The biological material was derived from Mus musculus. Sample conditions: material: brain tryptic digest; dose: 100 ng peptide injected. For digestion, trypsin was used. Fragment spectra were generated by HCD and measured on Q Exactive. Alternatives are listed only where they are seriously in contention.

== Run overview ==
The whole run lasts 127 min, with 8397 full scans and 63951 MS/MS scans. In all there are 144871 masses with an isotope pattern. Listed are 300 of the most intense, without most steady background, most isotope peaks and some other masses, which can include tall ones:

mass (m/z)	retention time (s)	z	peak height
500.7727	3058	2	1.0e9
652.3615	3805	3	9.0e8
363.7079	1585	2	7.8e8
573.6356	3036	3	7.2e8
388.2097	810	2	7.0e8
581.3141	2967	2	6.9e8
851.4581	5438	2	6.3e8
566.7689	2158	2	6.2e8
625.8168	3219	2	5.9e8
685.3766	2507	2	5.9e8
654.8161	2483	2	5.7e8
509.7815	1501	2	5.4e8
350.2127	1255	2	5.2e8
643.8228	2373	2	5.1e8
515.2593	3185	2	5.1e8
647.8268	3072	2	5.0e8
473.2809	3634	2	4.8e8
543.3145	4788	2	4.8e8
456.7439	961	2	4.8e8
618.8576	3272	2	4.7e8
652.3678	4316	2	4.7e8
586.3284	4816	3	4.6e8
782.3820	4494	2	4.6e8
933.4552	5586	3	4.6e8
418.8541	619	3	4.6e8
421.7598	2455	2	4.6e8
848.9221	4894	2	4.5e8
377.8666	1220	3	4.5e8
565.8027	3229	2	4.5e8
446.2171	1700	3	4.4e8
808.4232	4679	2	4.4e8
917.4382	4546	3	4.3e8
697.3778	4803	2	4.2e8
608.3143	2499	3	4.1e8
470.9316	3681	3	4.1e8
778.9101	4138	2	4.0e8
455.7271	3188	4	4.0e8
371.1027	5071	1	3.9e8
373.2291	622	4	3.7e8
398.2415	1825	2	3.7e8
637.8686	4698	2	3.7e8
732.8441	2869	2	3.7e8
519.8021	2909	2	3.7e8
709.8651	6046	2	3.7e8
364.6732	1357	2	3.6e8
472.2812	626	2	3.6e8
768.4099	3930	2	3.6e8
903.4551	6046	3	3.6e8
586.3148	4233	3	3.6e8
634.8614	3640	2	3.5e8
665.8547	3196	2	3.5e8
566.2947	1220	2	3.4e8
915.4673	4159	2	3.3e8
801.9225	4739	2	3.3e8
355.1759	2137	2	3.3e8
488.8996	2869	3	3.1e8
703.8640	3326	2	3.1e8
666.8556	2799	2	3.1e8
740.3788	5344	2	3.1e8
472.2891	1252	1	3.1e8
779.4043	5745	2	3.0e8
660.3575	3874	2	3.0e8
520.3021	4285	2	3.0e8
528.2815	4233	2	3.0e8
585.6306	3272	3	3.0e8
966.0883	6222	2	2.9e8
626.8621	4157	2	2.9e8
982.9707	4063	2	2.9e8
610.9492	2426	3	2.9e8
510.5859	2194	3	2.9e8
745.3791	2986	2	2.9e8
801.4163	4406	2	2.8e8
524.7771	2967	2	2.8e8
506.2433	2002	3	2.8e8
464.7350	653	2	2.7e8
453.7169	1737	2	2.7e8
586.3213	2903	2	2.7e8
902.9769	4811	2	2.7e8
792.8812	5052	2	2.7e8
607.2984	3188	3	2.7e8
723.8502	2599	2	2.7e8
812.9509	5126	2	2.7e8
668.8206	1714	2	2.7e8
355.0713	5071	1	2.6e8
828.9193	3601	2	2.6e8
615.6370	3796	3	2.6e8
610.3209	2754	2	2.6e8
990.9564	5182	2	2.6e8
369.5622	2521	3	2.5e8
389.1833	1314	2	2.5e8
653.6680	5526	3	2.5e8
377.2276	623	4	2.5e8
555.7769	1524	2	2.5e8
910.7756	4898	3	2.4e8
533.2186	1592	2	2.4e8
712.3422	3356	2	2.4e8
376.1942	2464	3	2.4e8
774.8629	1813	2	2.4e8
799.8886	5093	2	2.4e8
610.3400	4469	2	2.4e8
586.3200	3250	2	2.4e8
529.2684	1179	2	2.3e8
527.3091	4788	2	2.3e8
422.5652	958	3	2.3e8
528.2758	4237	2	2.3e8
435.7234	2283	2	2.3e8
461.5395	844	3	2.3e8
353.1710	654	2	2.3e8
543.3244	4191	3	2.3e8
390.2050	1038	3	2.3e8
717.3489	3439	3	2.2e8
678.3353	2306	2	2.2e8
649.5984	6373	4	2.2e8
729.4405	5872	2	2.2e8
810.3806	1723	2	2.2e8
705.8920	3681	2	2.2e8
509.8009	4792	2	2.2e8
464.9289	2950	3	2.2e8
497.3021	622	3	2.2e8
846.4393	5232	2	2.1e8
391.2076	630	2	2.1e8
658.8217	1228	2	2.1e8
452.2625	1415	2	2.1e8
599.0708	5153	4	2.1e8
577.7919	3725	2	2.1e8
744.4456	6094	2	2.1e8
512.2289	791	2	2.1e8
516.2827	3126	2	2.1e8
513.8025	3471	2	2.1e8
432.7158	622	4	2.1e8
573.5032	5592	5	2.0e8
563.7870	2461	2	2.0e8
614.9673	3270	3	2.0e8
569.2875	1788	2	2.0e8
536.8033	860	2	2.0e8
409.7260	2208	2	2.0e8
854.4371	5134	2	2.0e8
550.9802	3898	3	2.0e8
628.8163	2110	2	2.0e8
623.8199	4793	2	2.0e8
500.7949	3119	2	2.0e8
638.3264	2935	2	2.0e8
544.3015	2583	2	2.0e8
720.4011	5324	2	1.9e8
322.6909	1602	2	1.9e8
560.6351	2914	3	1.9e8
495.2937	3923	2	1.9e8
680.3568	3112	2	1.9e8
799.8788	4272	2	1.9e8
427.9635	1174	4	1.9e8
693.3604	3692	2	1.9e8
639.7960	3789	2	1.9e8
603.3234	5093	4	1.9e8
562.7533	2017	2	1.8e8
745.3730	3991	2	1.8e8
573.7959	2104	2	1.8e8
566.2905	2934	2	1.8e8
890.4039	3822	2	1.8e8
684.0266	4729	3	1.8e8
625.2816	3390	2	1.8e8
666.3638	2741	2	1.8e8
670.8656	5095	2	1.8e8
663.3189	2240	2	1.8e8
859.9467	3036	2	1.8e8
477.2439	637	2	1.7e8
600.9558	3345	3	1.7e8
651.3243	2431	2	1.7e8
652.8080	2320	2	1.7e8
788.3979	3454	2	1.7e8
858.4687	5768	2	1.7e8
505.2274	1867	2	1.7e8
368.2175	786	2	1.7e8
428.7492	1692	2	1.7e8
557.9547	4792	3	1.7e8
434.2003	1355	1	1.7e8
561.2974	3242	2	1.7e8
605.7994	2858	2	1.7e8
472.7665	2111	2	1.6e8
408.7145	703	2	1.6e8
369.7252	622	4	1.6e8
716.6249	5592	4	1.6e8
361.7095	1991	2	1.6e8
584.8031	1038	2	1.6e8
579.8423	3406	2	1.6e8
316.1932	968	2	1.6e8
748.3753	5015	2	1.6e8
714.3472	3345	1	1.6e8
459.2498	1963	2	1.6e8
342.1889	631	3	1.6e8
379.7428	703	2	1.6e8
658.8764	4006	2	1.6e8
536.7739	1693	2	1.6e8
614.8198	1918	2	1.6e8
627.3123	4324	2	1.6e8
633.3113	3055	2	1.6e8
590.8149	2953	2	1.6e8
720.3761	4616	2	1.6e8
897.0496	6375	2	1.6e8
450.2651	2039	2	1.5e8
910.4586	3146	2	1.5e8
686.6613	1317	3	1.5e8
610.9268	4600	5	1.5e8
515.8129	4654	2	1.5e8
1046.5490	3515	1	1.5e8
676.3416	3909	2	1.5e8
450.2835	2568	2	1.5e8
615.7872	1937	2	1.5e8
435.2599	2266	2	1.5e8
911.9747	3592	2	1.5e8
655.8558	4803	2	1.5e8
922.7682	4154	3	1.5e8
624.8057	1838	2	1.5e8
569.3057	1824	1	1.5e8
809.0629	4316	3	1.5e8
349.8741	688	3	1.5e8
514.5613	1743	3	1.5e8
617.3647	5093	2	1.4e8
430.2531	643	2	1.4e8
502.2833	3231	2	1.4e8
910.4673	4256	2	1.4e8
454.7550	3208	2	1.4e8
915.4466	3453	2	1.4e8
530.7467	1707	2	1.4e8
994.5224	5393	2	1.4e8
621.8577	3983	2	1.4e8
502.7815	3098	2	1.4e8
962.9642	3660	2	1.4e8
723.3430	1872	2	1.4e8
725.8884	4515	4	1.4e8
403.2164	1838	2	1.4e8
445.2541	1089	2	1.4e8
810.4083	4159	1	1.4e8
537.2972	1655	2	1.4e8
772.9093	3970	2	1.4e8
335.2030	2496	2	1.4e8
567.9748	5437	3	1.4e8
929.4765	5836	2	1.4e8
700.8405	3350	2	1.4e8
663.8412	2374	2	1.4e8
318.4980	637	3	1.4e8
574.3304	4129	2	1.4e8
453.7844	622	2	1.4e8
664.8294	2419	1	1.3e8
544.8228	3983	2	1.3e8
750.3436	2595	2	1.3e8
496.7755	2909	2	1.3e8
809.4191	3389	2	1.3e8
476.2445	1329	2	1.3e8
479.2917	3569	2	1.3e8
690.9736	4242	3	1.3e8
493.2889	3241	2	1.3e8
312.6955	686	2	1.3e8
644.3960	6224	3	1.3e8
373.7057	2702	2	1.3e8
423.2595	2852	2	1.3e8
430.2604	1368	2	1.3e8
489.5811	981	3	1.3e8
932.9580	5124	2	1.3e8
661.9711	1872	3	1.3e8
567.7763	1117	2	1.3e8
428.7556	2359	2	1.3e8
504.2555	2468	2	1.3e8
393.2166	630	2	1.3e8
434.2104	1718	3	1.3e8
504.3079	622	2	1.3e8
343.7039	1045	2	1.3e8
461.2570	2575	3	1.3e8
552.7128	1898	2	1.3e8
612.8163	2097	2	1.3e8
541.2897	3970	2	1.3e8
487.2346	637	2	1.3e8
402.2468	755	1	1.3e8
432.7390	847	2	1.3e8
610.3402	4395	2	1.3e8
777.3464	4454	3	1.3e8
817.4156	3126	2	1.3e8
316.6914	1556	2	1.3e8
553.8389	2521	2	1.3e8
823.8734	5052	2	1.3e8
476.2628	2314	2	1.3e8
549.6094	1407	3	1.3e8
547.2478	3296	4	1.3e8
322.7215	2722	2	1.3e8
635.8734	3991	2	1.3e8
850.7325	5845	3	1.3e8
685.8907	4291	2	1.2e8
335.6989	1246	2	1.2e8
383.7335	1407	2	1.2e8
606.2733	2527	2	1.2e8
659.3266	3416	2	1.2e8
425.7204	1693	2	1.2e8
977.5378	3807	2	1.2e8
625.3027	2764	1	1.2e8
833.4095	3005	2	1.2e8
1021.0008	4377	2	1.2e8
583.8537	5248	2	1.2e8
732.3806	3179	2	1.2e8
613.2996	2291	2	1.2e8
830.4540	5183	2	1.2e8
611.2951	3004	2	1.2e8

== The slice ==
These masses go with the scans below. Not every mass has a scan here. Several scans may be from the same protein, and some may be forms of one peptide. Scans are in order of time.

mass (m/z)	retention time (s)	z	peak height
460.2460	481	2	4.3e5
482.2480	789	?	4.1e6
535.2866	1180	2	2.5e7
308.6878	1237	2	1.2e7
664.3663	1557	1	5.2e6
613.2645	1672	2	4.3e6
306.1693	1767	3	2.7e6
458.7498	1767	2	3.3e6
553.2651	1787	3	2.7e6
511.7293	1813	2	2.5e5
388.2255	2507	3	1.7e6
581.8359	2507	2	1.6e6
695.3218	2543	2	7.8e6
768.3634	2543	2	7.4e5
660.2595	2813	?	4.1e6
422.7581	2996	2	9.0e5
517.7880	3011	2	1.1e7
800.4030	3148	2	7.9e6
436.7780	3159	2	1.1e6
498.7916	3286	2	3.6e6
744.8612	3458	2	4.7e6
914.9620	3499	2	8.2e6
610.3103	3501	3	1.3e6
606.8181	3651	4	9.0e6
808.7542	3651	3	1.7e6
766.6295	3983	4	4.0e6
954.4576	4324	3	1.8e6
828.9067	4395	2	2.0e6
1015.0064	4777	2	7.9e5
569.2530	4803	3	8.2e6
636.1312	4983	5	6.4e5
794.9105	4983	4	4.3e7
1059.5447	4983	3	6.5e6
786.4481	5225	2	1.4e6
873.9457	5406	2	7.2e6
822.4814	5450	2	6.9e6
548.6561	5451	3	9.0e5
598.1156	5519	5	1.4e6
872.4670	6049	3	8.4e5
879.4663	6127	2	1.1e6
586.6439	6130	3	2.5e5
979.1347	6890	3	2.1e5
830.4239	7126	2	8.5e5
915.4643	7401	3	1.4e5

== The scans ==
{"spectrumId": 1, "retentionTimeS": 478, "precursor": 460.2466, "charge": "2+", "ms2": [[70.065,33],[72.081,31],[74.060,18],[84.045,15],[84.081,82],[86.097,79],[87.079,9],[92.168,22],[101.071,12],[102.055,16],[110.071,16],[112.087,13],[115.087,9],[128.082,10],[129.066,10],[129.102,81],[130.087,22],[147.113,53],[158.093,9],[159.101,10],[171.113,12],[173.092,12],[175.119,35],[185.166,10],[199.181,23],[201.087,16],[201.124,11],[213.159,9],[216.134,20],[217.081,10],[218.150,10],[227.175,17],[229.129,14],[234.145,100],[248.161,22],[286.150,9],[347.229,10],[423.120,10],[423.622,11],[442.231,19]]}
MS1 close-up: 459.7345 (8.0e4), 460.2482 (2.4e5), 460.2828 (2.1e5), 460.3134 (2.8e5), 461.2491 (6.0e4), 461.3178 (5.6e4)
Assigned peaks: no assignments
Possible sequences: unassigned

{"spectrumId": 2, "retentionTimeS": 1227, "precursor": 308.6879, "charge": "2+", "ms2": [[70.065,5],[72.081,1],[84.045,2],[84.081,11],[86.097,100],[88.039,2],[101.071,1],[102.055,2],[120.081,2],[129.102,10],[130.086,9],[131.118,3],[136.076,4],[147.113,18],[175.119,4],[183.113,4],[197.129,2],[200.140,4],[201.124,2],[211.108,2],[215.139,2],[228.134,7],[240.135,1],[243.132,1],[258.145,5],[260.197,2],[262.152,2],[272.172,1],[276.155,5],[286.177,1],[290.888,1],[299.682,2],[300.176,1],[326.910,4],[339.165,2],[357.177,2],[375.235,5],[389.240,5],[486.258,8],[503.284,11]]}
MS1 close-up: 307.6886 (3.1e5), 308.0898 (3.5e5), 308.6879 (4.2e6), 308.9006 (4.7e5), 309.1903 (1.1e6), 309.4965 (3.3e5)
Assigned peaks: no assignments
Possible sequences: not identified

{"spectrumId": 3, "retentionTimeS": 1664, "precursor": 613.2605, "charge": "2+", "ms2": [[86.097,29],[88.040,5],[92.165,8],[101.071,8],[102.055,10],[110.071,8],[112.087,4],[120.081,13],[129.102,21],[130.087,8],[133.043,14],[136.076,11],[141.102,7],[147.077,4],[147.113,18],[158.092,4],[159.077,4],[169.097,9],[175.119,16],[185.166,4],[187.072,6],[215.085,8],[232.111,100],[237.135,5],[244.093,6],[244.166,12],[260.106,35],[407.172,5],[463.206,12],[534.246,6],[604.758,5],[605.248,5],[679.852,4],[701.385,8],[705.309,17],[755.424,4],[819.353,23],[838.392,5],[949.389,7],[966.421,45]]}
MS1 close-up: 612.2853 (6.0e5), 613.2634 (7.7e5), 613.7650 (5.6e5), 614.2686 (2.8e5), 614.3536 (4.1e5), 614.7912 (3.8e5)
Assigned peaks: 175.119 -> y1 | 463.206 -> y4 | 534.246 -> y5 | 705.309 -> y7 | 819.353 -> y8 | 966.421 -> y9 | 260.106 -> b2 | 407.172 -> b3 | 158.092 -> y1-NH3 | 949.389 -> y9-NH3 | 133.043 -> a1 | 232.111 -> a2 | 604.758 -> parent-NH3^2 | 112.087 -> immonium R-NH3 | 120.081 -> immonium F
Possible sequences: {"C(cam)VFNGNAGAC(cam)R": "99%"}
Source protein: Synaptogyrin-3 (Syngr3, Q8R191)

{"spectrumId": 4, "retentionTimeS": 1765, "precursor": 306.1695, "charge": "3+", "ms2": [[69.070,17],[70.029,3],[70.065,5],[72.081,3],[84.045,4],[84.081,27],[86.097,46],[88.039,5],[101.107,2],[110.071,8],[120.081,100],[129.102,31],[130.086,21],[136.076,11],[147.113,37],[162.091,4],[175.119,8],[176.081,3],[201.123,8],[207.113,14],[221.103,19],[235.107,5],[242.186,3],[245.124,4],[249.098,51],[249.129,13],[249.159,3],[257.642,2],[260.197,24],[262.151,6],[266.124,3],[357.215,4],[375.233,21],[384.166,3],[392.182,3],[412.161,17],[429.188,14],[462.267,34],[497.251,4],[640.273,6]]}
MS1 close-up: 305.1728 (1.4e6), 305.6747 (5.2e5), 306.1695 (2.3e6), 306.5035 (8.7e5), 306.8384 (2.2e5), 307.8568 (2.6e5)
Assigned peaks: 147.113 -> y1 | 260.197 -> y2 | 266.124 -> b2 | 429.188 -> b3 | 129.102 -> y1-H2O | 130.086 -> y1-NH3 | 242.186 -> y2-H2O | 357.215 -> y3-H2O | 249.098 -> b2-NH3 | 412.161 -> b3-NH3 | 640.273 -> b5-NH3 | 392.182 -> int. YID | 84.045 -> immonium Q-NH3 | 84.081 -> immonium K-NH3 | 86.097 -> immonium L/I | 88.039 -> immonium D | 101.107 -> immonium K | 110.071 -> immonium H | 136.076 -> immonium Y
Possible sequences: {"QHYIDLK": "98%"}
Source protein: Nucleoside diphosphate kinase B (Nme2, Q01768)

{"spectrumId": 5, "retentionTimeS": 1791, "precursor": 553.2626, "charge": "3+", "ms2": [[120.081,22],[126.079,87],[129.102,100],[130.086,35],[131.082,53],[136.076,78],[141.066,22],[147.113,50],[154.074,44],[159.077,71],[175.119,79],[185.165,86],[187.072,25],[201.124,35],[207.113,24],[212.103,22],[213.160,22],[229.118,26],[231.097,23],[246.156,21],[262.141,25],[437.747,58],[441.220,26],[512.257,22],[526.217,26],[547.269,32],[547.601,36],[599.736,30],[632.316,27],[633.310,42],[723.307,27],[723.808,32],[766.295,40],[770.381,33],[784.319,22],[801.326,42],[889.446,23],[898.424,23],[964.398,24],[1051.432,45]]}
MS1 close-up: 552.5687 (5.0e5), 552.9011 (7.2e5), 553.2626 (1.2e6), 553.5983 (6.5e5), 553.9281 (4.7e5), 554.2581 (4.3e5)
Assigned peaks: 175.119 -> y1 | 441.220 -> y3 | 770.381 -> y6 | 723.307 -> y12^2 | 213.160 -> b2 | 185.165 -> a2 | 723.808 -> y12^2 13C
Possible sequences: {"VLDANSC(cam)QSELHER": "85%"}
Source protein: Serine/threonine-protein kinase MARK2 (Mark2, Q05512)

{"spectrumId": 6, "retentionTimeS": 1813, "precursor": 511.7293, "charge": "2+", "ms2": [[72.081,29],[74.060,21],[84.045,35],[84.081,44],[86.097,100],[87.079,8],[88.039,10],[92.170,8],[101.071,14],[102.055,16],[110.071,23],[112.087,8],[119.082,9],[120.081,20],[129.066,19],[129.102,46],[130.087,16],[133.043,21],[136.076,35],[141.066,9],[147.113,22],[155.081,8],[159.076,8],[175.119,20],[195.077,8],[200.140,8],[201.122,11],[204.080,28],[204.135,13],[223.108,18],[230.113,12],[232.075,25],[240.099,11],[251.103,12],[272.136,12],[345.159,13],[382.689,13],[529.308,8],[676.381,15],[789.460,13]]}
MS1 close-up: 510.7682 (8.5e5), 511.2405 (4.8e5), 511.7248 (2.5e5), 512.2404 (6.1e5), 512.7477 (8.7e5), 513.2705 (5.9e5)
Assigned peaks: 175.119 -> y1 | 251.103 -> b2 | 223.108 -> a2 | 84.045 -> immonium E-H2O | 102.055 -> immonium E | 112.087 -> immonium R-NH3 | 136.076 -> immonium Y
Possible sequences: {"SYEAYYAR": "90%"}
Source protein: Protein TANC2 (Tanc2, A2A690)

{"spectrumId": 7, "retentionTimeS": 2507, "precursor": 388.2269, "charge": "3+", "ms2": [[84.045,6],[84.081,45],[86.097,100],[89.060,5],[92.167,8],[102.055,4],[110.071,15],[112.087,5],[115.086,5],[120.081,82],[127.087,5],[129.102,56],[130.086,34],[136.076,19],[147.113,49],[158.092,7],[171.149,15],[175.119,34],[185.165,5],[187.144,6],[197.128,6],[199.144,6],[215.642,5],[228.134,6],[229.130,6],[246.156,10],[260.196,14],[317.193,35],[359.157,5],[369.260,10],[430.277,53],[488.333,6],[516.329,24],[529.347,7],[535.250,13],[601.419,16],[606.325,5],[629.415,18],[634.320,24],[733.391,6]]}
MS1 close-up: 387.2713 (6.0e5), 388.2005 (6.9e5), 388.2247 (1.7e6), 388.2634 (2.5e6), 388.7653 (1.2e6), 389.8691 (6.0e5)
Assigned peaks: 175.119 -> y1 | 246.156 -> y2 | 317.193 -> y3 | 430.277 -> y4 | 215.642 -> y4^2 | 529.347 -> y5 | 535.250 -> b5 | 634.320 -> b6 | 733.391 -> b7 | 158.092 -> y1-NH3 | 229.130 -> y2-NH3 | 606.325 -> a6 | 171.149 -> int. VV-CO | 199.144 -> int. VV | 359.157 -> int. SGDV | 84.081 -> immonium K-NH3 | 86.097 -> immonium L/I | 112.087 -> immonium R-NH3 | 120.081 -> immonium F
Possible sequences: {"KFSGDVVLAAR": "99%"}
Source protein: Carbonyl reductase [NADPH] 1 (Cbr1, P48758)

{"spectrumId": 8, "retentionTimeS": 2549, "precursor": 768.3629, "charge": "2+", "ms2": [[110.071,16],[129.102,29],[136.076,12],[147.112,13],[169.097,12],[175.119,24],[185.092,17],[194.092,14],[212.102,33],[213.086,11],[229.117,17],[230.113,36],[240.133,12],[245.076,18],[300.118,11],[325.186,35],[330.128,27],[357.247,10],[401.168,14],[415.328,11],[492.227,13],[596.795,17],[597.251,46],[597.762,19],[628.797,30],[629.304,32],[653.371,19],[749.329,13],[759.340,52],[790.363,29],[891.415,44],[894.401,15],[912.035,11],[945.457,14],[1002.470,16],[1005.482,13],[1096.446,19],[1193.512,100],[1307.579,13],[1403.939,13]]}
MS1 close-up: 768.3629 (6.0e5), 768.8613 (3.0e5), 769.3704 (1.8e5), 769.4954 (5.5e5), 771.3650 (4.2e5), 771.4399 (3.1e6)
Assigned peaks: 175.119 -> y1 | 894.401 -> y7 | 1096.446 -> y9 | 1193.512 -> y10 | 597.251 -> y10^2 | 230.113 -> b2 | 212.102 -> b2-H2O | 213.086 -> b2-NH3 | 325.186 -> b3-H2O | 759.340 -> parent-H2O^2 | 185.092 -> int. PS | 300.118 -> int. PSD | 401.168 -> int. PSDT
Possible sequences: {"QTLPSDTSELEC(cam)R": "85%"}
Source protein: Actin-binding protein WASF2 (Wasf2, Q8BH43)

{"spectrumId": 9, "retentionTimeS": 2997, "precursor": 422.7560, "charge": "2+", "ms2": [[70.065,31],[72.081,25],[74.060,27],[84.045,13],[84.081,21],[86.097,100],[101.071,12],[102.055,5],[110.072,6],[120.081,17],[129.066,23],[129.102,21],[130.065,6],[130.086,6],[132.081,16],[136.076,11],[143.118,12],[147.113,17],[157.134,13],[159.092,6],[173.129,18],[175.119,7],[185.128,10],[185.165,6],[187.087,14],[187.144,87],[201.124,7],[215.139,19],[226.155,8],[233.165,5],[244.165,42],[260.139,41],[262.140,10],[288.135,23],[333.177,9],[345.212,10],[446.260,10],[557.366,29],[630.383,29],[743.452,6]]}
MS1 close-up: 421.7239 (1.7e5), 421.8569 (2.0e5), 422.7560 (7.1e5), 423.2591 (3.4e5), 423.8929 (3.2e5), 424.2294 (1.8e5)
Assigned peaks: 147.113 -> y1 | 262.140 -> y2 | 333.177 -> y3 | 446.260 -> y4 | 630.383 -> y6 | 215.139 -> b2 | 129.102 -> y1-H2O | 130.086 -> y1-NH3 | 74.060 -> a1 | 187.144 -> a2 | 157.134 -> int. LA-CO | 185.128 -> int. LA | 84.081 -> immonium K-NH3 | 86.097 -> immonium L/I
Possible sequences: {"TLAILADK": "90%"}
Source protein: Inositol polyphosphate-4-phosphatase type I A (Inpp4a, Q9EPW0)

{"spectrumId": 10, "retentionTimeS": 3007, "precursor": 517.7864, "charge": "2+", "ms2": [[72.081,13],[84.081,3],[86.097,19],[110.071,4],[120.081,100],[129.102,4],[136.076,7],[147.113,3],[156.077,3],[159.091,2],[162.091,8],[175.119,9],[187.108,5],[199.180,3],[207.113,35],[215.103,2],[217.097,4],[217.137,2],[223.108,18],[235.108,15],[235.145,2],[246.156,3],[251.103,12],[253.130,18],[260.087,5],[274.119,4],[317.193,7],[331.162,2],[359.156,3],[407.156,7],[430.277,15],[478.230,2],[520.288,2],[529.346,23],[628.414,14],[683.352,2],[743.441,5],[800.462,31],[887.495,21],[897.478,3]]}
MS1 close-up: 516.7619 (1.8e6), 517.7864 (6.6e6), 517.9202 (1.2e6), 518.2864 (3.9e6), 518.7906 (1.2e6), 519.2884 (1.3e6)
Compared with scan 7, this peptide measures about 128.10 Da lighter. The peaks in common include that scan's y1, y2, y3, y4 and y5. Moved by the same mass: that scan's b5 to 407.156 (b4 here).
Assigned peaks: 175.119 -> y1 | 246.156 -> y2 | 317.193 -> y3 | 430.277 -> y4 | 529.346 -> y5 | 628.414 -> y6 | 743.441 -> y7 | 800.462 -> y8 | 887.495 -> y9 | 235.108 -> b2 | 407.156 -> b4 | 217.097 -> b2-H2O | 274.119 -> b3-H2O | 207.113 -> a2 | 187.108 -> int. DV-CO | 215.103 -> int. DV | 260.087 -> int. SGD | 359.156 -> int. SGDV | 72.081 -> immonium V | 86.097 -> immonium L/I | 120.081 -> immonium F
Possible sequences: {"FSGDVVLAAR": "99%"}
Source protein: Carbonyl reductase [NADPH] 1 (Cbr1, P48758)

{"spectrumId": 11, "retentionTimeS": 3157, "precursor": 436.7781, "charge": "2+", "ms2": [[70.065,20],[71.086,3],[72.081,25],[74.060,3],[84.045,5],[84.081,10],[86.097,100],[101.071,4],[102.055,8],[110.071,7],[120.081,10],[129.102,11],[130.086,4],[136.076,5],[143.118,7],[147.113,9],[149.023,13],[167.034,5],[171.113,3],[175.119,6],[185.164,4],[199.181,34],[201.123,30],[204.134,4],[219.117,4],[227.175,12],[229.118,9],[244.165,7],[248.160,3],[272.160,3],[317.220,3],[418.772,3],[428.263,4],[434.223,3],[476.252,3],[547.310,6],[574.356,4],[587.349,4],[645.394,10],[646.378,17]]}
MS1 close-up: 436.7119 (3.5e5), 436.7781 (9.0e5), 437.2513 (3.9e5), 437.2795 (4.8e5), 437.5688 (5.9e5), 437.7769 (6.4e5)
Assigned peaks: 147.113 -> y1 | 248.160 -> y2 | 434.223 -> y4 | 547.310 -> y5 | 646.378 -> y6 | 227.175 -> b2 | 129.102 -> y1-H2O | 130.086 -> y1-NH3 | 199.181 -> a2 | 428.263 -> parent-NH3^2 | 201.123 -> int. LD-CO | 229.118 -> int. LD | 72.081 -> immonium V | 74.060 -> immonium T | 84.081 -> immonium K-NH3 | 86.097 -> immonium L/I
Possible sequences: {"LLVLDATK": "99%"}
Source protein: 3-phosphoinositide-dependent protein kinase 1 (Pdpk1, Q9Z2A0)

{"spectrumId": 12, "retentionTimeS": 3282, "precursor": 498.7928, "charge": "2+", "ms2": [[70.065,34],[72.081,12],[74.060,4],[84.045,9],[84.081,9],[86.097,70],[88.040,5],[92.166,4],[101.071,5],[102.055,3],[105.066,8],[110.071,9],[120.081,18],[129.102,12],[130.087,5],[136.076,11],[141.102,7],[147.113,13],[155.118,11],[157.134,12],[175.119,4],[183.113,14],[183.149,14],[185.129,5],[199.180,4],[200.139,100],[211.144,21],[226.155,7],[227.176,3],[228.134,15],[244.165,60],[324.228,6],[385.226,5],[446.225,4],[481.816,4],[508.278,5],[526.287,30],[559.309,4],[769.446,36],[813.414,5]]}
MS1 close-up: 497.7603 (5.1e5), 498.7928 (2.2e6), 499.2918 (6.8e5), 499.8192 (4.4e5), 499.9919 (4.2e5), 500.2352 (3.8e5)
Assigned peaks: 147.113 -> y1 | 244.165 -> y2 | 446.225 -> y4 | 559.309 -> y5 | 769.446 -> y7 | 385.226 -> y7^2 | 228.134 -> b2 | 129.102 -> y1-H2O | 130.087 -> y1-NH3 | 226.155 -> y2-H2O | 200.139 -> a2 | 183.149 -> int. IP-CO | 199.180 -> int. LI-CO | 211.144 -> int. IP | 227.176 -> int. LI | 324.228 -> int. IPL | 526.287 -> int. PLISD | 70.065 -> immonium P | 84.081 -> immonium K-NH3 | 86.097 -> immonium L/I | 88.040 -> immonium D
Possible sequences: {"NIPLISDPK": "99%"}
Source protein: Peroxiredoxin-1 (Prdx1, P35700)

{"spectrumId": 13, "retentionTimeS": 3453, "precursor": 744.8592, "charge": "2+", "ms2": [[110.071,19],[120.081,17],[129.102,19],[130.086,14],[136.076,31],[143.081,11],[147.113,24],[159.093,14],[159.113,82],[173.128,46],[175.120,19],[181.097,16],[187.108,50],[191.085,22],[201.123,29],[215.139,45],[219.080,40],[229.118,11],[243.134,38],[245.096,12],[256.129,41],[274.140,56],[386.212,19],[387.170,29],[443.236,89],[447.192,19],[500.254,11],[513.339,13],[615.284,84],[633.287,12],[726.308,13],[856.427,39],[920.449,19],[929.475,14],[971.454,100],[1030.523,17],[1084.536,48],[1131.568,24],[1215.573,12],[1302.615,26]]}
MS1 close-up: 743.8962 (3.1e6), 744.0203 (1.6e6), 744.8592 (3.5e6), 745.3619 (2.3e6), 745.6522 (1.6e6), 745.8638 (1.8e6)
Assigned peaks: 175.120 -> y1 | 386.212 -> y4 | 443.236 -> y5 | 615.284 -> y7 | 856.427 -> y9 | 971.454 -> y10 | 1084.536 -> y11 | 1215.573 -> y12 | 1302.615 -> y13 | 187.108 -> b2 | 274.140 -> b3 | 633.287 -> b6 | 256.129 -> b3-H2O | 387.170 -> b4-H2O | 500.254 -> b5-H2O | 159.113 -> a2 | 191.085 -> int. SM-CO | 201.123 -> int. LD-CO | 219.080 -> int. SM | 229.118 -> int. LD | 447.192 -> int. SMLD
Possible sequences: {"SVSMLDLQGDGPGGR": "99%"}
Source protein: Ras/Rap GTPase-activating protein SynGAP (Syngap1, F6SEU4)

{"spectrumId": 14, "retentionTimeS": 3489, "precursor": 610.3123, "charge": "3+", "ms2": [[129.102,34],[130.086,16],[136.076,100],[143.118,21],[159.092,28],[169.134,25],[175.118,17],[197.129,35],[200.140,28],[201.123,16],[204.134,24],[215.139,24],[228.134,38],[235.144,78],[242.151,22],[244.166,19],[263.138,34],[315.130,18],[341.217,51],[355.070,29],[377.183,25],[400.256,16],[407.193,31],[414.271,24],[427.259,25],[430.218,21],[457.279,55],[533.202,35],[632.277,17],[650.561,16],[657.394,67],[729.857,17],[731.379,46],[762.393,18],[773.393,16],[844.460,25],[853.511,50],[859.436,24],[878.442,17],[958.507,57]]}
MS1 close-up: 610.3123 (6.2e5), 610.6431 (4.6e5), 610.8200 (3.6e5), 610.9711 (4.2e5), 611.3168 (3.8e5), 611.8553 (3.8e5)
Assigned peaks: 204.134 -> y2 | 400.256 -> y4 | 457.279 -> y5 | 657.394 -> y7 | 853.511 -> y9 | 427.259 -> y9^2 | 533.202 -> b5 | 632.277 -> b6 | 129.102 -> y1-H2O | 130.086 -> y1-NH3 | 315.130 -> int. DAQ
Possible sequences: {"MSDAQVQTDPVSIGPVGK": "90%"}
Source protein: Breast carcinoma-amplified sequence 1 homolog (Bcas1, Q80YN3)

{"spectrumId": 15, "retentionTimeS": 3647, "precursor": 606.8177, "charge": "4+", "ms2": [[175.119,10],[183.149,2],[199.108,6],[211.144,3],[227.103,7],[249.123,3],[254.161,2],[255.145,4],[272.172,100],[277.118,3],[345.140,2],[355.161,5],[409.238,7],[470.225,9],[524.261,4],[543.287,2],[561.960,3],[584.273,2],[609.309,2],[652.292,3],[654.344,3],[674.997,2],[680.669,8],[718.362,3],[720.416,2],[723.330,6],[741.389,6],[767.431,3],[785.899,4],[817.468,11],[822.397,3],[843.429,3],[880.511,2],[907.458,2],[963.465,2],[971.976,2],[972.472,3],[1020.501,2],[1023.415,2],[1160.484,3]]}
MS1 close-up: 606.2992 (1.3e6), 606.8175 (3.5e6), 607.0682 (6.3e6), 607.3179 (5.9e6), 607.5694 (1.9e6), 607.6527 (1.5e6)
Assigned peaks: 175.119 -> y1 | 272.172 -> y2 | 543.287 -> y5 | 741.389 -> y7 | 211.144 -> b2 | 654.344 -> b6 | 767.431 -> b7 | 880.511 -> b8 | 561.960 -> b15^3 | 718.362 -> b20^3 | 254.161 -> y2-H2O | 255.145 -> y2-NH3 | 183.149 -> a2 | 199.108 -> int. PT | 227.103 -> int. PE | 345.140 -> int. EQS | 355.161 -> int. PEQ | 470.225 -> int. PTGVD
Possible sequences: {"IPEQSVLLLHAC(cam)AHNPTGVDPR": "90%"}
Source protein: Aspartate aminotransferase, mitochondrial (Got2, P05202)

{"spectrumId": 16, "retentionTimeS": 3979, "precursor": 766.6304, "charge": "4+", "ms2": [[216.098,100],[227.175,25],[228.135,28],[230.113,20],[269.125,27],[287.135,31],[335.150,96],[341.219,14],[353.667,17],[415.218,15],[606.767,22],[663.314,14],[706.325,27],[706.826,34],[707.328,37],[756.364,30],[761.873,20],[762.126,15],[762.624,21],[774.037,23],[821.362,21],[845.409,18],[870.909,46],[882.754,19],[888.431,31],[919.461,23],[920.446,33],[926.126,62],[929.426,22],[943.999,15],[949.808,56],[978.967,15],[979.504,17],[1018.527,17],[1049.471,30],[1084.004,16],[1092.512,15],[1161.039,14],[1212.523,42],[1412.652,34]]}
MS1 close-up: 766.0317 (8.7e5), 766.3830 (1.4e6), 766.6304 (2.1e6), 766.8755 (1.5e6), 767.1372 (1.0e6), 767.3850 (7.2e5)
Assigned peaks: 335.150 -> y2 | 706.325 -> y5 | 353.667 -> y5^2 | 821.362 -> y6 | 1049.471 -> y8 | 1212.523 -> y9 | 606.767 -> y9^2 | 663.314 -> y10^2 | 1412.652 -> y11 | 706.826 -> y11^2 | 756.364 -> y12^2 | 870.909 -> y14^2 | 1092.512 -> y18^2 | 1161.039 -> y19^2 | 216.098 -> b2 | 287.135 -> b3 | 1084.004 -> y18-NH3^2 | 269.125 -> b3-H2O | 762.126 -> parent-H2O^4 | 228.135 -> int. QV | 230.113 -> int. TQ | 415.218 -> int. TALE | 707.328 -> y11^2 13C
Possible sequences: {"NTALETLHQN(deam)SITQVSIYEVDKQDC(cam)R": "45%", "NTALETLHQNSITQVSIYEVDKQDC(cam)R at M+1": "25%", "NTALETLHQ(deam)NSITQVSIYEVDKQDC(cam)R": "25%"}
Source protein: Actin-related protein 2/3 complex subunit 1A (Arpc1a, Q9R0Q6)

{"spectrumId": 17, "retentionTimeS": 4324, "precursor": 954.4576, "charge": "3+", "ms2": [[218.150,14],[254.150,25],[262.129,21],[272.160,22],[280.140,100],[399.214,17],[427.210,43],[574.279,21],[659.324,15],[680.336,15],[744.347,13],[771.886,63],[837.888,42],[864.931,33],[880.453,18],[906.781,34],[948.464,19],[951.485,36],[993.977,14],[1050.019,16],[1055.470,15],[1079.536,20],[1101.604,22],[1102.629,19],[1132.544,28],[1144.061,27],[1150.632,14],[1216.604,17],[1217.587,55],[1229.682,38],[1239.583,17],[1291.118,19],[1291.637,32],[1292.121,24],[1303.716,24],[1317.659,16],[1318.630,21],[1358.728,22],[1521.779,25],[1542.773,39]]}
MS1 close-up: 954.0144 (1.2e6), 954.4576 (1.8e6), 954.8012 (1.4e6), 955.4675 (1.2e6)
Assigned peaks: 680.336 -> y6 | 880.453 -> y8 | 951.485 -> y9 | 1079.536 -> y10 | 1216.604 -> y11 | 1317.659 -> y12 | 659.324 -> y12^2 | 1542.773 -> y14 | 771.886 -> y14^2 | 864.931 -> y15^2 | 1050.019 -> y18^2 | 1144.061 -> y20^2 | 1217.587 -> y21^2 | 1291.118 -> y22^2 | 280.140 -> b3 | 427.210 -> b4 | 574.279 -> b5 | 1132.544 -> b10 | 1318.630 -> b11 | 262.129 -> b3-H2O | 744.347 -> b7-H2O | 399.214 -> a4 | 948.464 -> parent-NH3^3 | 254.150 -> int. ASI-H2O | 272.160 -> int. ASI
Possible sequences: {"AAHFFSTLQEWPQTHQASISYTGPR at M+1": "90%"}
Source protein: Acylglycerol kinase, mitochondrial (Agk, Q9ESW4)

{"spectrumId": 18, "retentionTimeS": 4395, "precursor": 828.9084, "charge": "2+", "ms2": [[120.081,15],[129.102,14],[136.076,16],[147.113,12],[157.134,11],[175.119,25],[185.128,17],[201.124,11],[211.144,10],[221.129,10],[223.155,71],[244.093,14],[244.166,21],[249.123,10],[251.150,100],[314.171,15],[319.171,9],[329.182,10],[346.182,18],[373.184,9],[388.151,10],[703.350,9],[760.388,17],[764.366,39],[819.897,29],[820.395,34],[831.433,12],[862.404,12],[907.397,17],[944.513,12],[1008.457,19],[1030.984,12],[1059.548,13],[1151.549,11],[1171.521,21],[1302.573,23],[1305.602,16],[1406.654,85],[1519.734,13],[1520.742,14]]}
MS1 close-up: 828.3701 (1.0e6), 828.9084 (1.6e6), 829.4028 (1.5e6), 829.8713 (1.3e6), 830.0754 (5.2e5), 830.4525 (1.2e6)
Assigned peaks: 175.119 -> y1 | 346.182 -> y3 | 760.388 -> y7 | 831.433 -> y8 | 944.513 -> y9 | 1059.548 -> y10 | 1305.602 -> y12 | 1406.654 -> y13 | 1519.734 -> y14 | 251.150 -> b2 | 223.155 -> a2 | 819.897 -> parent-H2O^2 | 820.395 -> parent-NH3^2 | 157.134 -> int. LA-CO | 185.128 -> int. LA | 314.171 -> int. ALE | 1520.742 -> y14 13C
Possible sequences: {"HLTMDDLATALEGNR": "99%"}
Source protein: Branched-chain-amino-acid aminotransferase, cytosolic (Bcat1, P24288)

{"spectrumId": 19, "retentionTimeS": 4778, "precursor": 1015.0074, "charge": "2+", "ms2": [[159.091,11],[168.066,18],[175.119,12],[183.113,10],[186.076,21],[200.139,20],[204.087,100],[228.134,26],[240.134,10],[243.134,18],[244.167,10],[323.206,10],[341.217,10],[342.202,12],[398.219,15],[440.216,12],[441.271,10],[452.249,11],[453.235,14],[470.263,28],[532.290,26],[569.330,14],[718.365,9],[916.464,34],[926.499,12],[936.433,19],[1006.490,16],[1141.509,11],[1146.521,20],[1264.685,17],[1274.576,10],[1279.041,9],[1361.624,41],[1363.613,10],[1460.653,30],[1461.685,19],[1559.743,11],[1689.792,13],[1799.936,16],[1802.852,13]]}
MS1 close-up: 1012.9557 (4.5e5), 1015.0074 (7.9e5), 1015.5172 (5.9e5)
Assigned peaks: 532.290 -> y4 | 718.365 -> y5 | 916.464 -> y7 | 1146.521 -> y9 | 1274.576 -> y10 | 1361.624 -> y11 | 1559.743 -> y13 | 228.134 -> b2 | 341.217 -> b3 | 470.263 -> b4 | 569.330 -> b5 | 323.206 -> b3-H2O | 452.249 -> b4-H2O | 453.235 -> b4-NH3 | 200.139 -> a2 | 1006.490 -> parent-NH3^2 | 243.134 -> int. LE | 342.202 -> int. VLE | 441.271 -> int. VLEV | 159.091 -> immonium W
Possible sequences: {"QVLEVVSQDDPTWWQAK": "99%"}
Source protein: MAGUK p55 subfamily member 3 (Mpp3, O88910)

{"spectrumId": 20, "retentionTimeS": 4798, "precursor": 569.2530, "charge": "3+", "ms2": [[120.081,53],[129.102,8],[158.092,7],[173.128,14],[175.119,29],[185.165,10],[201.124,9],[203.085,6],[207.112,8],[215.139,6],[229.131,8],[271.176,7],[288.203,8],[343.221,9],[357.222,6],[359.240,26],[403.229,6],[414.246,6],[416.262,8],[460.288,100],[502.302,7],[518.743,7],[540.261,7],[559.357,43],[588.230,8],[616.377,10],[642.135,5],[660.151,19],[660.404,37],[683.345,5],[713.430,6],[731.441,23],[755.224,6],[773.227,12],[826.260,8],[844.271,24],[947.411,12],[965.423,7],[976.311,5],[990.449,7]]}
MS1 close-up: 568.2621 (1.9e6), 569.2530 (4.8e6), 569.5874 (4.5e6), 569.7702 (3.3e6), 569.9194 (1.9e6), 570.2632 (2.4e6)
Assigned peaks: 175.119 -> y1 | 288.203 -> y2 | 359.240 -> y3 | 460.288 -> y4 | 559.357 -> y5 | 660.404 -> y6 | 731.441 -> y7 | 660.151 -> b5 | 773.227 -> b6 | 844.271 -> b7 | 158.092 -> y1-NH3 | 271.176 -> y2-NH3 | 713.430 -> y7-H2O | 357.222 -> y7-H2O^2 | 642.135 -> b5-H2O | 755.224 -> b6-H2O | 826.260 -> b7-H2O | 207.112 -> a2 | 173.128 -> int. TV-CO | 201.124 -> int. TV | 203.085 -> int. AM | 120.081 -> immonium F
Possible sequences: {"FSNEEIAMATVTALR, carrying an iron(III) ion in place of three protons (+52.911 Da) at an undetermined site": "90%"}
Source protein: Fructose-bisphosphate aldolase A (Aldoa, P05064)

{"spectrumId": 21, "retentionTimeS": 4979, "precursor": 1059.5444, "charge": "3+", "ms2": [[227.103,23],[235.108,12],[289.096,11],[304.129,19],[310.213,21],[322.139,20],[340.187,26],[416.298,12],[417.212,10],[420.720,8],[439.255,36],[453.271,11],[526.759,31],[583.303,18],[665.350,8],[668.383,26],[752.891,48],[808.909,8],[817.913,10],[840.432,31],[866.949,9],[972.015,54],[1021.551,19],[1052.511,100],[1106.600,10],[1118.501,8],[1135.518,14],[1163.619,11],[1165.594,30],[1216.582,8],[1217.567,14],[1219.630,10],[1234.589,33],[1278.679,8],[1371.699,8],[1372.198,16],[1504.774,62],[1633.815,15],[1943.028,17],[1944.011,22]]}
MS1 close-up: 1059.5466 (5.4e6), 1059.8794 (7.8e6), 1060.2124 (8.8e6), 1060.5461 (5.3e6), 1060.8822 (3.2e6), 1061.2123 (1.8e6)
Assigned peaks: 416.298 -> y3 | 668.383 -> y5 | 840.432 -> y7 | 420.720 -> y7^2 | 1052.511 -> y9 | 526.759 -> y9^2 | 1165.594 -> y10 | 583.303 -> y10^2 | 1278.679 -> y11 | 1504.774 -> y13 | 752.891 -> y13^2 | 1633.815 -> y14 | 866.949 -> y15^2 | 1943.028 -> y17 | 972.015 -> y17^2 | 1021.551 -> y18^2 | 1106.600 -> y20^2 | 1163.619 -> y21^2 | 1371.699 -> y24^2 | 235.108 -> b2 | 322.139 -> b3 | 1135.518 -> b10 | 1234.589 -> b11 | 304.129 -> b3-H2O | 417.212 -> b4-H2O | 1118.501 -> b10-NH3 | 1216.582 -> b11-H2O | 1217.567 -> b11-NH3 | 227.103 -> int. EP | 289.096 -> int. C(cam)Q | 310.213 -> int. IVP | 340.187 -> int. PEI | 439.255 -> int. PIVE | 453.271 -> int. PEIL | 665.350 -> int. PIVEPE | 1372.198 -> y24^2 13C
Possible sequences: {"YASIC(cam)QQNGIVPIVEPEILPDGDHDLKR": "99%"}
Source protein: Fructose-bisphosphate aldolase A (Aldoa, P05064) (or a close relative)

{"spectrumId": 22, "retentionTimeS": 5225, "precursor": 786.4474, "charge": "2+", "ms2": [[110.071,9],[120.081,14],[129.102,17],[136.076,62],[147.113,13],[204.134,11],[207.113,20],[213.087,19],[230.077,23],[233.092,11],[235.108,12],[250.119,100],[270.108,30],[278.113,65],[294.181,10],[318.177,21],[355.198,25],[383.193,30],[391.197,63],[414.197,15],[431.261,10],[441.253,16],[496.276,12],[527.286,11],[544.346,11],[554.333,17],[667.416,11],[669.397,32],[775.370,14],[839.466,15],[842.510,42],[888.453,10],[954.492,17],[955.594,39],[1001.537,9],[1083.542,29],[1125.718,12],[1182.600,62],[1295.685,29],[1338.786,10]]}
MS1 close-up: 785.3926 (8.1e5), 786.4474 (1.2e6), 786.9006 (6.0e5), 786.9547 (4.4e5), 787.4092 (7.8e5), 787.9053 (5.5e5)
Assigned peaks: 147.113 -> y1 | 204.134 -> y2 | 318.177 -> y3 | 431.261 -> y4 | 544.346 -> y5 | 842.510 -> y8 | 955.594 -> y9 | 669.397 -> y13^2 | 235.108 -> b2 | 129.102 -> y1-H2O | 207.113 -> a2 | 270.108 -> int. PDG | 383.193 -> int. PDGI | 496.276 -> int. PDGII | 136.076 -> immonium Y
Possible sequences: {"YAPDGIIGLQLINGK": "99%"}
Source protein: Glutamate receptor ionotropic, NMDA 1 (Grin1, P35438)
Apparently also in the isolation window: NYIVEDGDIIFFK (2+, m/z 786.90): 278.113 -> b2 | 294.181 -> y2 | 391.197 -> b3 | 441.253 -> y3 | 554.333 -> y4 | 667.416 -> y5 | 839.466 -> y7 | 954.492 -> y8 | 1083.542 -> y9 | 1182.600 -> y10 | 1295.685 -> y11

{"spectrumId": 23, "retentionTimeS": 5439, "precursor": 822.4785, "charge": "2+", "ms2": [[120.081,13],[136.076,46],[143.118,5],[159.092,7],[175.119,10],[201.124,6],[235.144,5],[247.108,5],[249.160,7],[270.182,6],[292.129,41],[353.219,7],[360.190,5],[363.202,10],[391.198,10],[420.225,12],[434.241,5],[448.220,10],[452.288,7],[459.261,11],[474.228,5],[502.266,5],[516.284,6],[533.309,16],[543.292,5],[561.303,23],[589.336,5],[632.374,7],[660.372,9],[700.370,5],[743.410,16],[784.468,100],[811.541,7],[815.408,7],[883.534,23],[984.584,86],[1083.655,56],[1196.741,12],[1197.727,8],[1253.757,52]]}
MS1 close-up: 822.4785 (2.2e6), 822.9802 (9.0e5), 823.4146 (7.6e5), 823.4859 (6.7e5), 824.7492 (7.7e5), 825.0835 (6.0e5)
Assigned peaks: 175.119 -> y1 | 784.468 -> y8 | 883.534 -> y9 | 984.584 -> y10 | 1083.655 -> y11 | 1196.741 -> y12 | 1253.757 -> y13 | 292.129 -> b3 | 391.198 -> b4 | 448.220 -> b5 | 561.303 -> b6 | 660.372 -> b7 | 543.292 -> b6-H2O | 743.410 -> b8-H2O | 363.202 -> a4 | 420.225 -> a5 | 533.309 -> a6 | 632.374 -> a7 | 201.124 -> int. VT | 270.182 -> int. VGL | 136.076 -> immonium Y
Possible sequences: {"AGYVGLVTVPVATLAGR": "99%"}
Source protein: Ras/Rap GTPase-activating protein SynGAP (Syngap1, F6SEU4)

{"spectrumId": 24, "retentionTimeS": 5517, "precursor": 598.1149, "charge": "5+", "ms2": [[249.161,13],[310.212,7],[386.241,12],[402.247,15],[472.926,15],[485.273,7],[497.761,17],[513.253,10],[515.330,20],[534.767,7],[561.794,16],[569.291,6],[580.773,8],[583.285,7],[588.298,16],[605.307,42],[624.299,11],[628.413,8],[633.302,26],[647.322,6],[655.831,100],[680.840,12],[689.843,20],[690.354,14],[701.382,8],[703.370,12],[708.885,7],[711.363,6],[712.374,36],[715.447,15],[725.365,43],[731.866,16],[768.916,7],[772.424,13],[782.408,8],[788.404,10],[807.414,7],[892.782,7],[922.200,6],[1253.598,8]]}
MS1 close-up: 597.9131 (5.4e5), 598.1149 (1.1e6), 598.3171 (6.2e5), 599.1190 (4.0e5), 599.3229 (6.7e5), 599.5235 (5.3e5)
Assigned peaks: 513.253 -> y4 | 497.761 -> y8^2 | 561.794 -> y9^2 | 605.307 -> y10^2 | 655.831 -> y11^2 | 712.374 -> y12^2 | 768.916 -> y13^2 | 782.408 -> y21^3 | 892.782 -> y24^3 | 310.212 -> b3 | 633.302 -> b12^2 | 689.843 -> b13^2 | 725.365 -> b14^2 | 647.322 -> y11-NH3^2 | 703.370 -> y12-H2O^2 | 624.299 -> b12-H2O^2 | 680.840 -> b13-H2O^2
Possible sequences: {"PVLSEDSGLHETLALLTSQLRPDSNHR at M+1": "90%"}
Source protein: MAGUK p55 subfamily member 3 (Mpp3, O88910)

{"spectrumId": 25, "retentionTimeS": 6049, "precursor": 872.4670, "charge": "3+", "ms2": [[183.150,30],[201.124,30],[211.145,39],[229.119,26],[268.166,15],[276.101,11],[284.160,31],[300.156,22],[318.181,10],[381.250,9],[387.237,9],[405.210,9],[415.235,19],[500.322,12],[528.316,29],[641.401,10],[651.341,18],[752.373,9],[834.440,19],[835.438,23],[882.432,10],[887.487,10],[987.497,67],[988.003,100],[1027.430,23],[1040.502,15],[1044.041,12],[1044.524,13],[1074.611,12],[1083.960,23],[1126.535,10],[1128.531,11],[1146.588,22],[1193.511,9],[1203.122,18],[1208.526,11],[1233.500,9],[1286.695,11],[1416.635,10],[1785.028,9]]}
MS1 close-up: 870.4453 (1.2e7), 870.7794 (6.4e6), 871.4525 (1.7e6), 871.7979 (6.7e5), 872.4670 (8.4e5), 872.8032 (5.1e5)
Assigned peaks: 318.181 -> y3 | 405.210 -> y4 | 882.432 -> y17^2 | 987.497 -> y19^2 | 1044.041 -> y20^2 | 834.440 -> y24^3 | 211.145 -> b2 | 381.250 -> b4 | 528.316 -> b5 | 641.401 -> b6 | 183.150 -> a2 | 500.322 -> a5 | 268.166 -> int. PIG | 415.235 -> int. PIGF | 988.003 -> y19^2 13C
Possible sequences: {"IPIGFIPLGQTSSLSHTLFAESGNK at M+1": "70%", "IPIGFIPLGQ(deam)TSSLSHTLFAESGNK": "10%"}
A deamidated peptide is hard to tell from a heavier isotope of the unmodified one.
Source protein: Acylglycerol kinase, mitochondrial (Agk, Q9ESW4), if the peptide is right

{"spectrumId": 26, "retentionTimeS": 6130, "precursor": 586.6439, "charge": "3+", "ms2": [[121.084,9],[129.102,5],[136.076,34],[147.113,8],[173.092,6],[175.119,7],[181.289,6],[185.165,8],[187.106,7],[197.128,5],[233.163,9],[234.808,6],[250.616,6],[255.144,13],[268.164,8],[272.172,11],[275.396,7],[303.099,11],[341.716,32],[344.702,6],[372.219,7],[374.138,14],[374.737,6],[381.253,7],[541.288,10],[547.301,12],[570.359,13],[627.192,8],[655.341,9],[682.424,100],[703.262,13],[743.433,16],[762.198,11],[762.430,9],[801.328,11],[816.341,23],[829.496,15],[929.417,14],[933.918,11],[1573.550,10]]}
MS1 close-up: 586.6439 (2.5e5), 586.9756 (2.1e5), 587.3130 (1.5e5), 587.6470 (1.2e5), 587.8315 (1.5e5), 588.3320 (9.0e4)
Assigned peaks: 175.119 -> y1 | 272.172 -> y2 | 682.424 -> y6 | 341.716 -> y6^2 | 829.496 -> y7 | 703.262 -> b6 | 816.341 -> b7 | 929.417 -> b8 | 255.144 -> y2-NH3 | 268.164 -> int. PGL
Possible sequences: {"LC(cam)DC(cam)PGLIFPSLLPR": "90%"}
Source protein: Guanine nucleotide-binding protein-like 1 (Gnl1, P36916)

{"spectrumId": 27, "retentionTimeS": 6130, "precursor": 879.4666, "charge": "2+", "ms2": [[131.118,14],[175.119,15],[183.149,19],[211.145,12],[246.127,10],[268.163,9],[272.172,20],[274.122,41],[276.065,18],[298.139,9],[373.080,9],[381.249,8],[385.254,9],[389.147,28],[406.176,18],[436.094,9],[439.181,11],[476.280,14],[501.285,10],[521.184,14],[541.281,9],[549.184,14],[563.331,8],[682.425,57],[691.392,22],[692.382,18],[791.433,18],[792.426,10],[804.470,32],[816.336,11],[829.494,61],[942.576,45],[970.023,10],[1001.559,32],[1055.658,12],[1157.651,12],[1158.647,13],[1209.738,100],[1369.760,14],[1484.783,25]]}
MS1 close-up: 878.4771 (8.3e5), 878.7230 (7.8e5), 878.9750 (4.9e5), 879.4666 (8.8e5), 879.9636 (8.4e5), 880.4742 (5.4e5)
Same neutral mass as scan 26, in a different charge state and at about the same time. The peaks in common include scan 26's b7, y1, y2, y6 and y7.
Assigned peaks: 175.119 -> y1 | 272.172 -> y2 | 385.254 -> y3 | 682.425 -> y6 | 829.494 -> y7 | 942.576 -> y8 | 1055.658 -> y9 | 1209.738 -> y11 | 1369.760 -> y12 | 1484.783 -> y13 | 274.122 -> b2 | 389.147 -> b3 | 549.184 -> b4 | 816.336 -> b7 | 246.127 -> a2 | 521.184 -> a4 | 183.149 -> int. LP-CO | 211.145 -> int. LP | 276.065 -> int. C(cam)D | 381.249 -> int. PGLI | 436.094 -> int. C(cam)DC(cam)
Possible sequences: {"LC(cam)DC(cam)PGLIFPSLLPR": "99%"}
Source protein: Guanine nucleotide-binding protein-like 1 (Gnl1, P36916)
Apparently also in the isolation window: LIQHAQIPPEDSEIITNMAHLGVPIVTDSTLR (4+, m/z 877.97): 476.280 -> y4 | 563.331 -> b5 | 691.392 -> b6 | 804.470 -> b7 | 1001.559 -> y9 | 1157.651 -> y11

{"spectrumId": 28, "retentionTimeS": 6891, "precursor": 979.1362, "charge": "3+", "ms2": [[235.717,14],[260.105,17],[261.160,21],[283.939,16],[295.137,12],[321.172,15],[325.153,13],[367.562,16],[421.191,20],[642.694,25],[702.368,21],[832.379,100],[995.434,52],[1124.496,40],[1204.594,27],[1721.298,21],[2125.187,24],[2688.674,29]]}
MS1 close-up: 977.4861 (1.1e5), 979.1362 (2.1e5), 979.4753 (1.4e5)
Assigned peaks: 832.379 -> y7 | 995.434 -> y8 | 1124.496 -> y9 | 261.160 -> b2 | 421.191 -> b3 | 702.368 -> b6
Possible sequences: {"FLC(cam)PAIMSPSLFGLM(ox)QEYPDEQTSR at M+2": "55%", "FLC(cam)PAIM(ox)SPSLFGLMQEYPDEQTSR at M+2": "35%"}
Same sequence; the site is what is uncertain.
Source protein: Ras/Rap GTPase-activating protein SynGAP (Syngap1, F6SEU4)

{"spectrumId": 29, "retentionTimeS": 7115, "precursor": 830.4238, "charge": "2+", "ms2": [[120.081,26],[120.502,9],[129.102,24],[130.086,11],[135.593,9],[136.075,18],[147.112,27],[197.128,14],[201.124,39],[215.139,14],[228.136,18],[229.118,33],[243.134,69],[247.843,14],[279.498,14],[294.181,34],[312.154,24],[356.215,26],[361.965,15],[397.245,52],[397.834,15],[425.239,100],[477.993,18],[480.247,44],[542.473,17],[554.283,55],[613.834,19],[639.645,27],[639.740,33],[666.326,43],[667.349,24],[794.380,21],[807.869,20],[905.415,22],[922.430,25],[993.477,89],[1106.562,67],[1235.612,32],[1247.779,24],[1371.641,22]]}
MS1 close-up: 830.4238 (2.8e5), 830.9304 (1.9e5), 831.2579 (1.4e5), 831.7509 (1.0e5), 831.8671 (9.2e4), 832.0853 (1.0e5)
Assigned peaks: 147.112 -> y1 | 294.181 -> y2 | 480.247 -> y4 | 666.326 -> y5 | 794.380 -> y6 | 922.430 -> y7 | 993.477 -> y8 | 1106.562 -> y9 | 1235.612 -> y10 | 312.154 -> b3 | 425.239 -> b4 | 554.283 -> b5 | 129.102 -> y1-H2O | 130.086 -> y1-NH3 | 905.415 -> y7-NH3 | 397.245 -> a4 | 201.124 -> int. SI | 215.139 -> int. LE-CO | 243.134 -> int. LE | 356.215 -> int. ILE | 120.081 -> immonium F
Possible sequences: {"(pyro)-QSILELAQQWGEFK": "99%"}
Source protein: Branched-chain-amino-acid aminotransferase, cytosolic (Bcat1, P24288)

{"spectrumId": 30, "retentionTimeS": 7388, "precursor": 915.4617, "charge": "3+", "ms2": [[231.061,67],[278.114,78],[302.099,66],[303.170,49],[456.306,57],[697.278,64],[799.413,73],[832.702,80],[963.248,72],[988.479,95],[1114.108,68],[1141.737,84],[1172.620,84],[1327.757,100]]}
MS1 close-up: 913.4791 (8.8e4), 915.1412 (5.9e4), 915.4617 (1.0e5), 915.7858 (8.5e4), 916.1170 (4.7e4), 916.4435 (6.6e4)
Assigned peaks: 1172.620 -> y10 | 231.061 -> b2
Possible sequences: {"DDTDLGALAAEIEGAGAAKEQEPQKSK at M+2": "45%", "DDAVPNLIQLITNSVEM(ox)HAYTVQR at M+1": "5%"}
Different peptides fit this precursor.
Source protein: Eukaryotic translation initiation factor 5B (Eif5b, Q05D44), if the peptide is right

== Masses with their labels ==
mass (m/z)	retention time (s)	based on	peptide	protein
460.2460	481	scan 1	unknown	-
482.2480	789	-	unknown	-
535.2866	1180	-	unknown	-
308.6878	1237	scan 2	unknown	-
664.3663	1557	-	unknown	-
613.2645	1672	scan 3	C(cam)VFNGNAGAC(cam)R	Syngr3
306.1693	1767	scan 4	QHYIDLK	Nme2
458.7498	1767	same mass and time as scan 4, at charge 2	QHYIDLK	Nme2
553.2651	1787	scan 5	VLDANSC(cam)QSELHER	Mark2
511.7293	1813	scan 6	SYEAYYAR	Tanc2
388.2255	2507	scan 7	KFSGDVVLAAR	Cbr1
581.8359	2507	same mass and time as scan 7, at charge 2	KFSGDVVLAAR	Cbr1
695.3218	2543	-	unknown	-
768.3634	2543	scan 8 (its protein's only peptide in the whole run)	QTLPSDTSELEC(cam)R	Wasf2 (rests on one peptide)
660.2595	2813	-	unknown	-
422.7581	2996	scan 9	TLAILADK	Inpp4a
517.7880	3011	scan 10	FSGDVVLAAR	Cbr1
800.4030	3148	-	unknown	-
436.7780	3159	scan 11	LLVLDATK	Pdpk1
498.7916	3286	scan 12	NIPLISDPK	Prdx1
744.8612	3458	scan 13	SVSMLDLQGDGPGGR	Syngap1
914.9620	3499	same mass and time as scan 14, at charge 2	MSDAQVQTDPVSIGPVGK	Bcas1
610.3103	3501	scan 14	MSDAQVQTDPVSIGPVGK	Bcas1
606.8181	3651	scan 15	IPEQSVLLLHAC(cam)AHNPTGVDPR	Got2
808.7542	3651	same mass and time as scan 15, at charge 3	IPEQSVLLLHAC(cam)AHNPTGVDPR	Got2
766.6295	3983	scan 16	NTALETLHQN(deam)SITQVSIYEVDKQDC(cam)R (modification uncertain)	Arpc1a
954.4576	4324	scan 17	AAHFFSTLQEWPQTHQASISYTGPR at M+1	Agk
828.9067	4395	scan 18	HLTMDDLATALEGNR	Bcat1
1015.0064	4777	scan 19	QVLEVVSQDDPTWWQAK	Mpp3
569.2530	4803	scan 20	FSNEEIAMATVTALR with an iron(III) ion in place of three protons (+52.911 Da); the site is not settled	Aldoa
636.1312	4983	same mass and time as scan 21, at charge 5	YASIC(cam)QQNGIVPIVEPEILPDGDHDLKR	Aldoa (or a close relative)
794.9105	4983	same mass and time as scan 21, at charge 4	YASIC(cam)QQNGIVPIVEPEILPDGDHDLKR	Aldoa (or a close relative)
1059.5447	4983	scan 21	YASIC(cam)QQNGIVPIVEPEILPDGDHDLKR	Aldoa (or a close relative)
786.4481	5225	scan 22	YAPDGIIGLQLINGK	Grin1
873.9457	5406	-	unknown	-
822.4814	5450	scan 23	AGYVGLVTVPVATLAGR	Syngap1
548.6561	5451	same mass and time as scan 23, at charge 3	AGYVGLVTVPVATLAGR	Syngap1
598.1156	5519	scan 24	PVLSEDSGLHETLALLTSQLRPDSNHR at M+1	Mpp3
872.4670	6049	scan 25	IPIGFIPLGQTSSLSHTLFAESGNK at M+1 (uncertain)	Agk, if the peptide is right
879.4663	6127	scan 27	LC(cam)DC(cam)PGLIFPSLLPR	Gnl1
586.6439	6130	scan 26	LC(cam)DC(cam)PGLIFPSLLPR	Gnl1
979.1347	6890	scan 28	FLC(cam)PAIMSPSLFGLM(ox)QEYPDEQTSR at M+2 (site uncertain)	Syngap1
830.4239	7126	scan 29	(pyro)-QSILELAQQWGEFK	Bcat1
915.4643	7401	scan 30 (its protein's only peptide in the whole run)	DDTDLGALAAEIEGAGAAKEQEPQKSK at M+2 (only a guess)	Eif5b, if the peptide is right (rests on one peptide)

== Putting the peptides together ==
- Scans 7 and 10: 2 peptides of Carbonyl reductase [NADPH] 1 (Cbr1, P48758). These scans cover residues 28-38 of its 277 residues.
- Scans 13, 23 and 28: 3 peptides of Ras/Rap GTPase-activating protein SynGAP (Syngap1, F6SEU4). These scans cover residues 340-356, 597-621 and 840-854 of its 1340 residues.
- Scans 18 and 29: 2 peptides of Branched-chain-amino-acid aminotransferase, cytosolic (Bcat1, P24288). These scans cover residues 292-305 and 310-324 of its 386 residues.
- Scans 19 and 24: 2 peptides of MAGUK p55 subfamily member 3 (Mpp3, O88910). These scans cover residues 2-28 and 258-274 of its 568 residues.
- Scans 20 and 21: 2 peptides of Fructose-bisphosphate aldolase A (Aldoa, P05064). These scans cover residues 174-201 and 244-258 of its 364 residues. 1 of the peptides could also come from a close relative.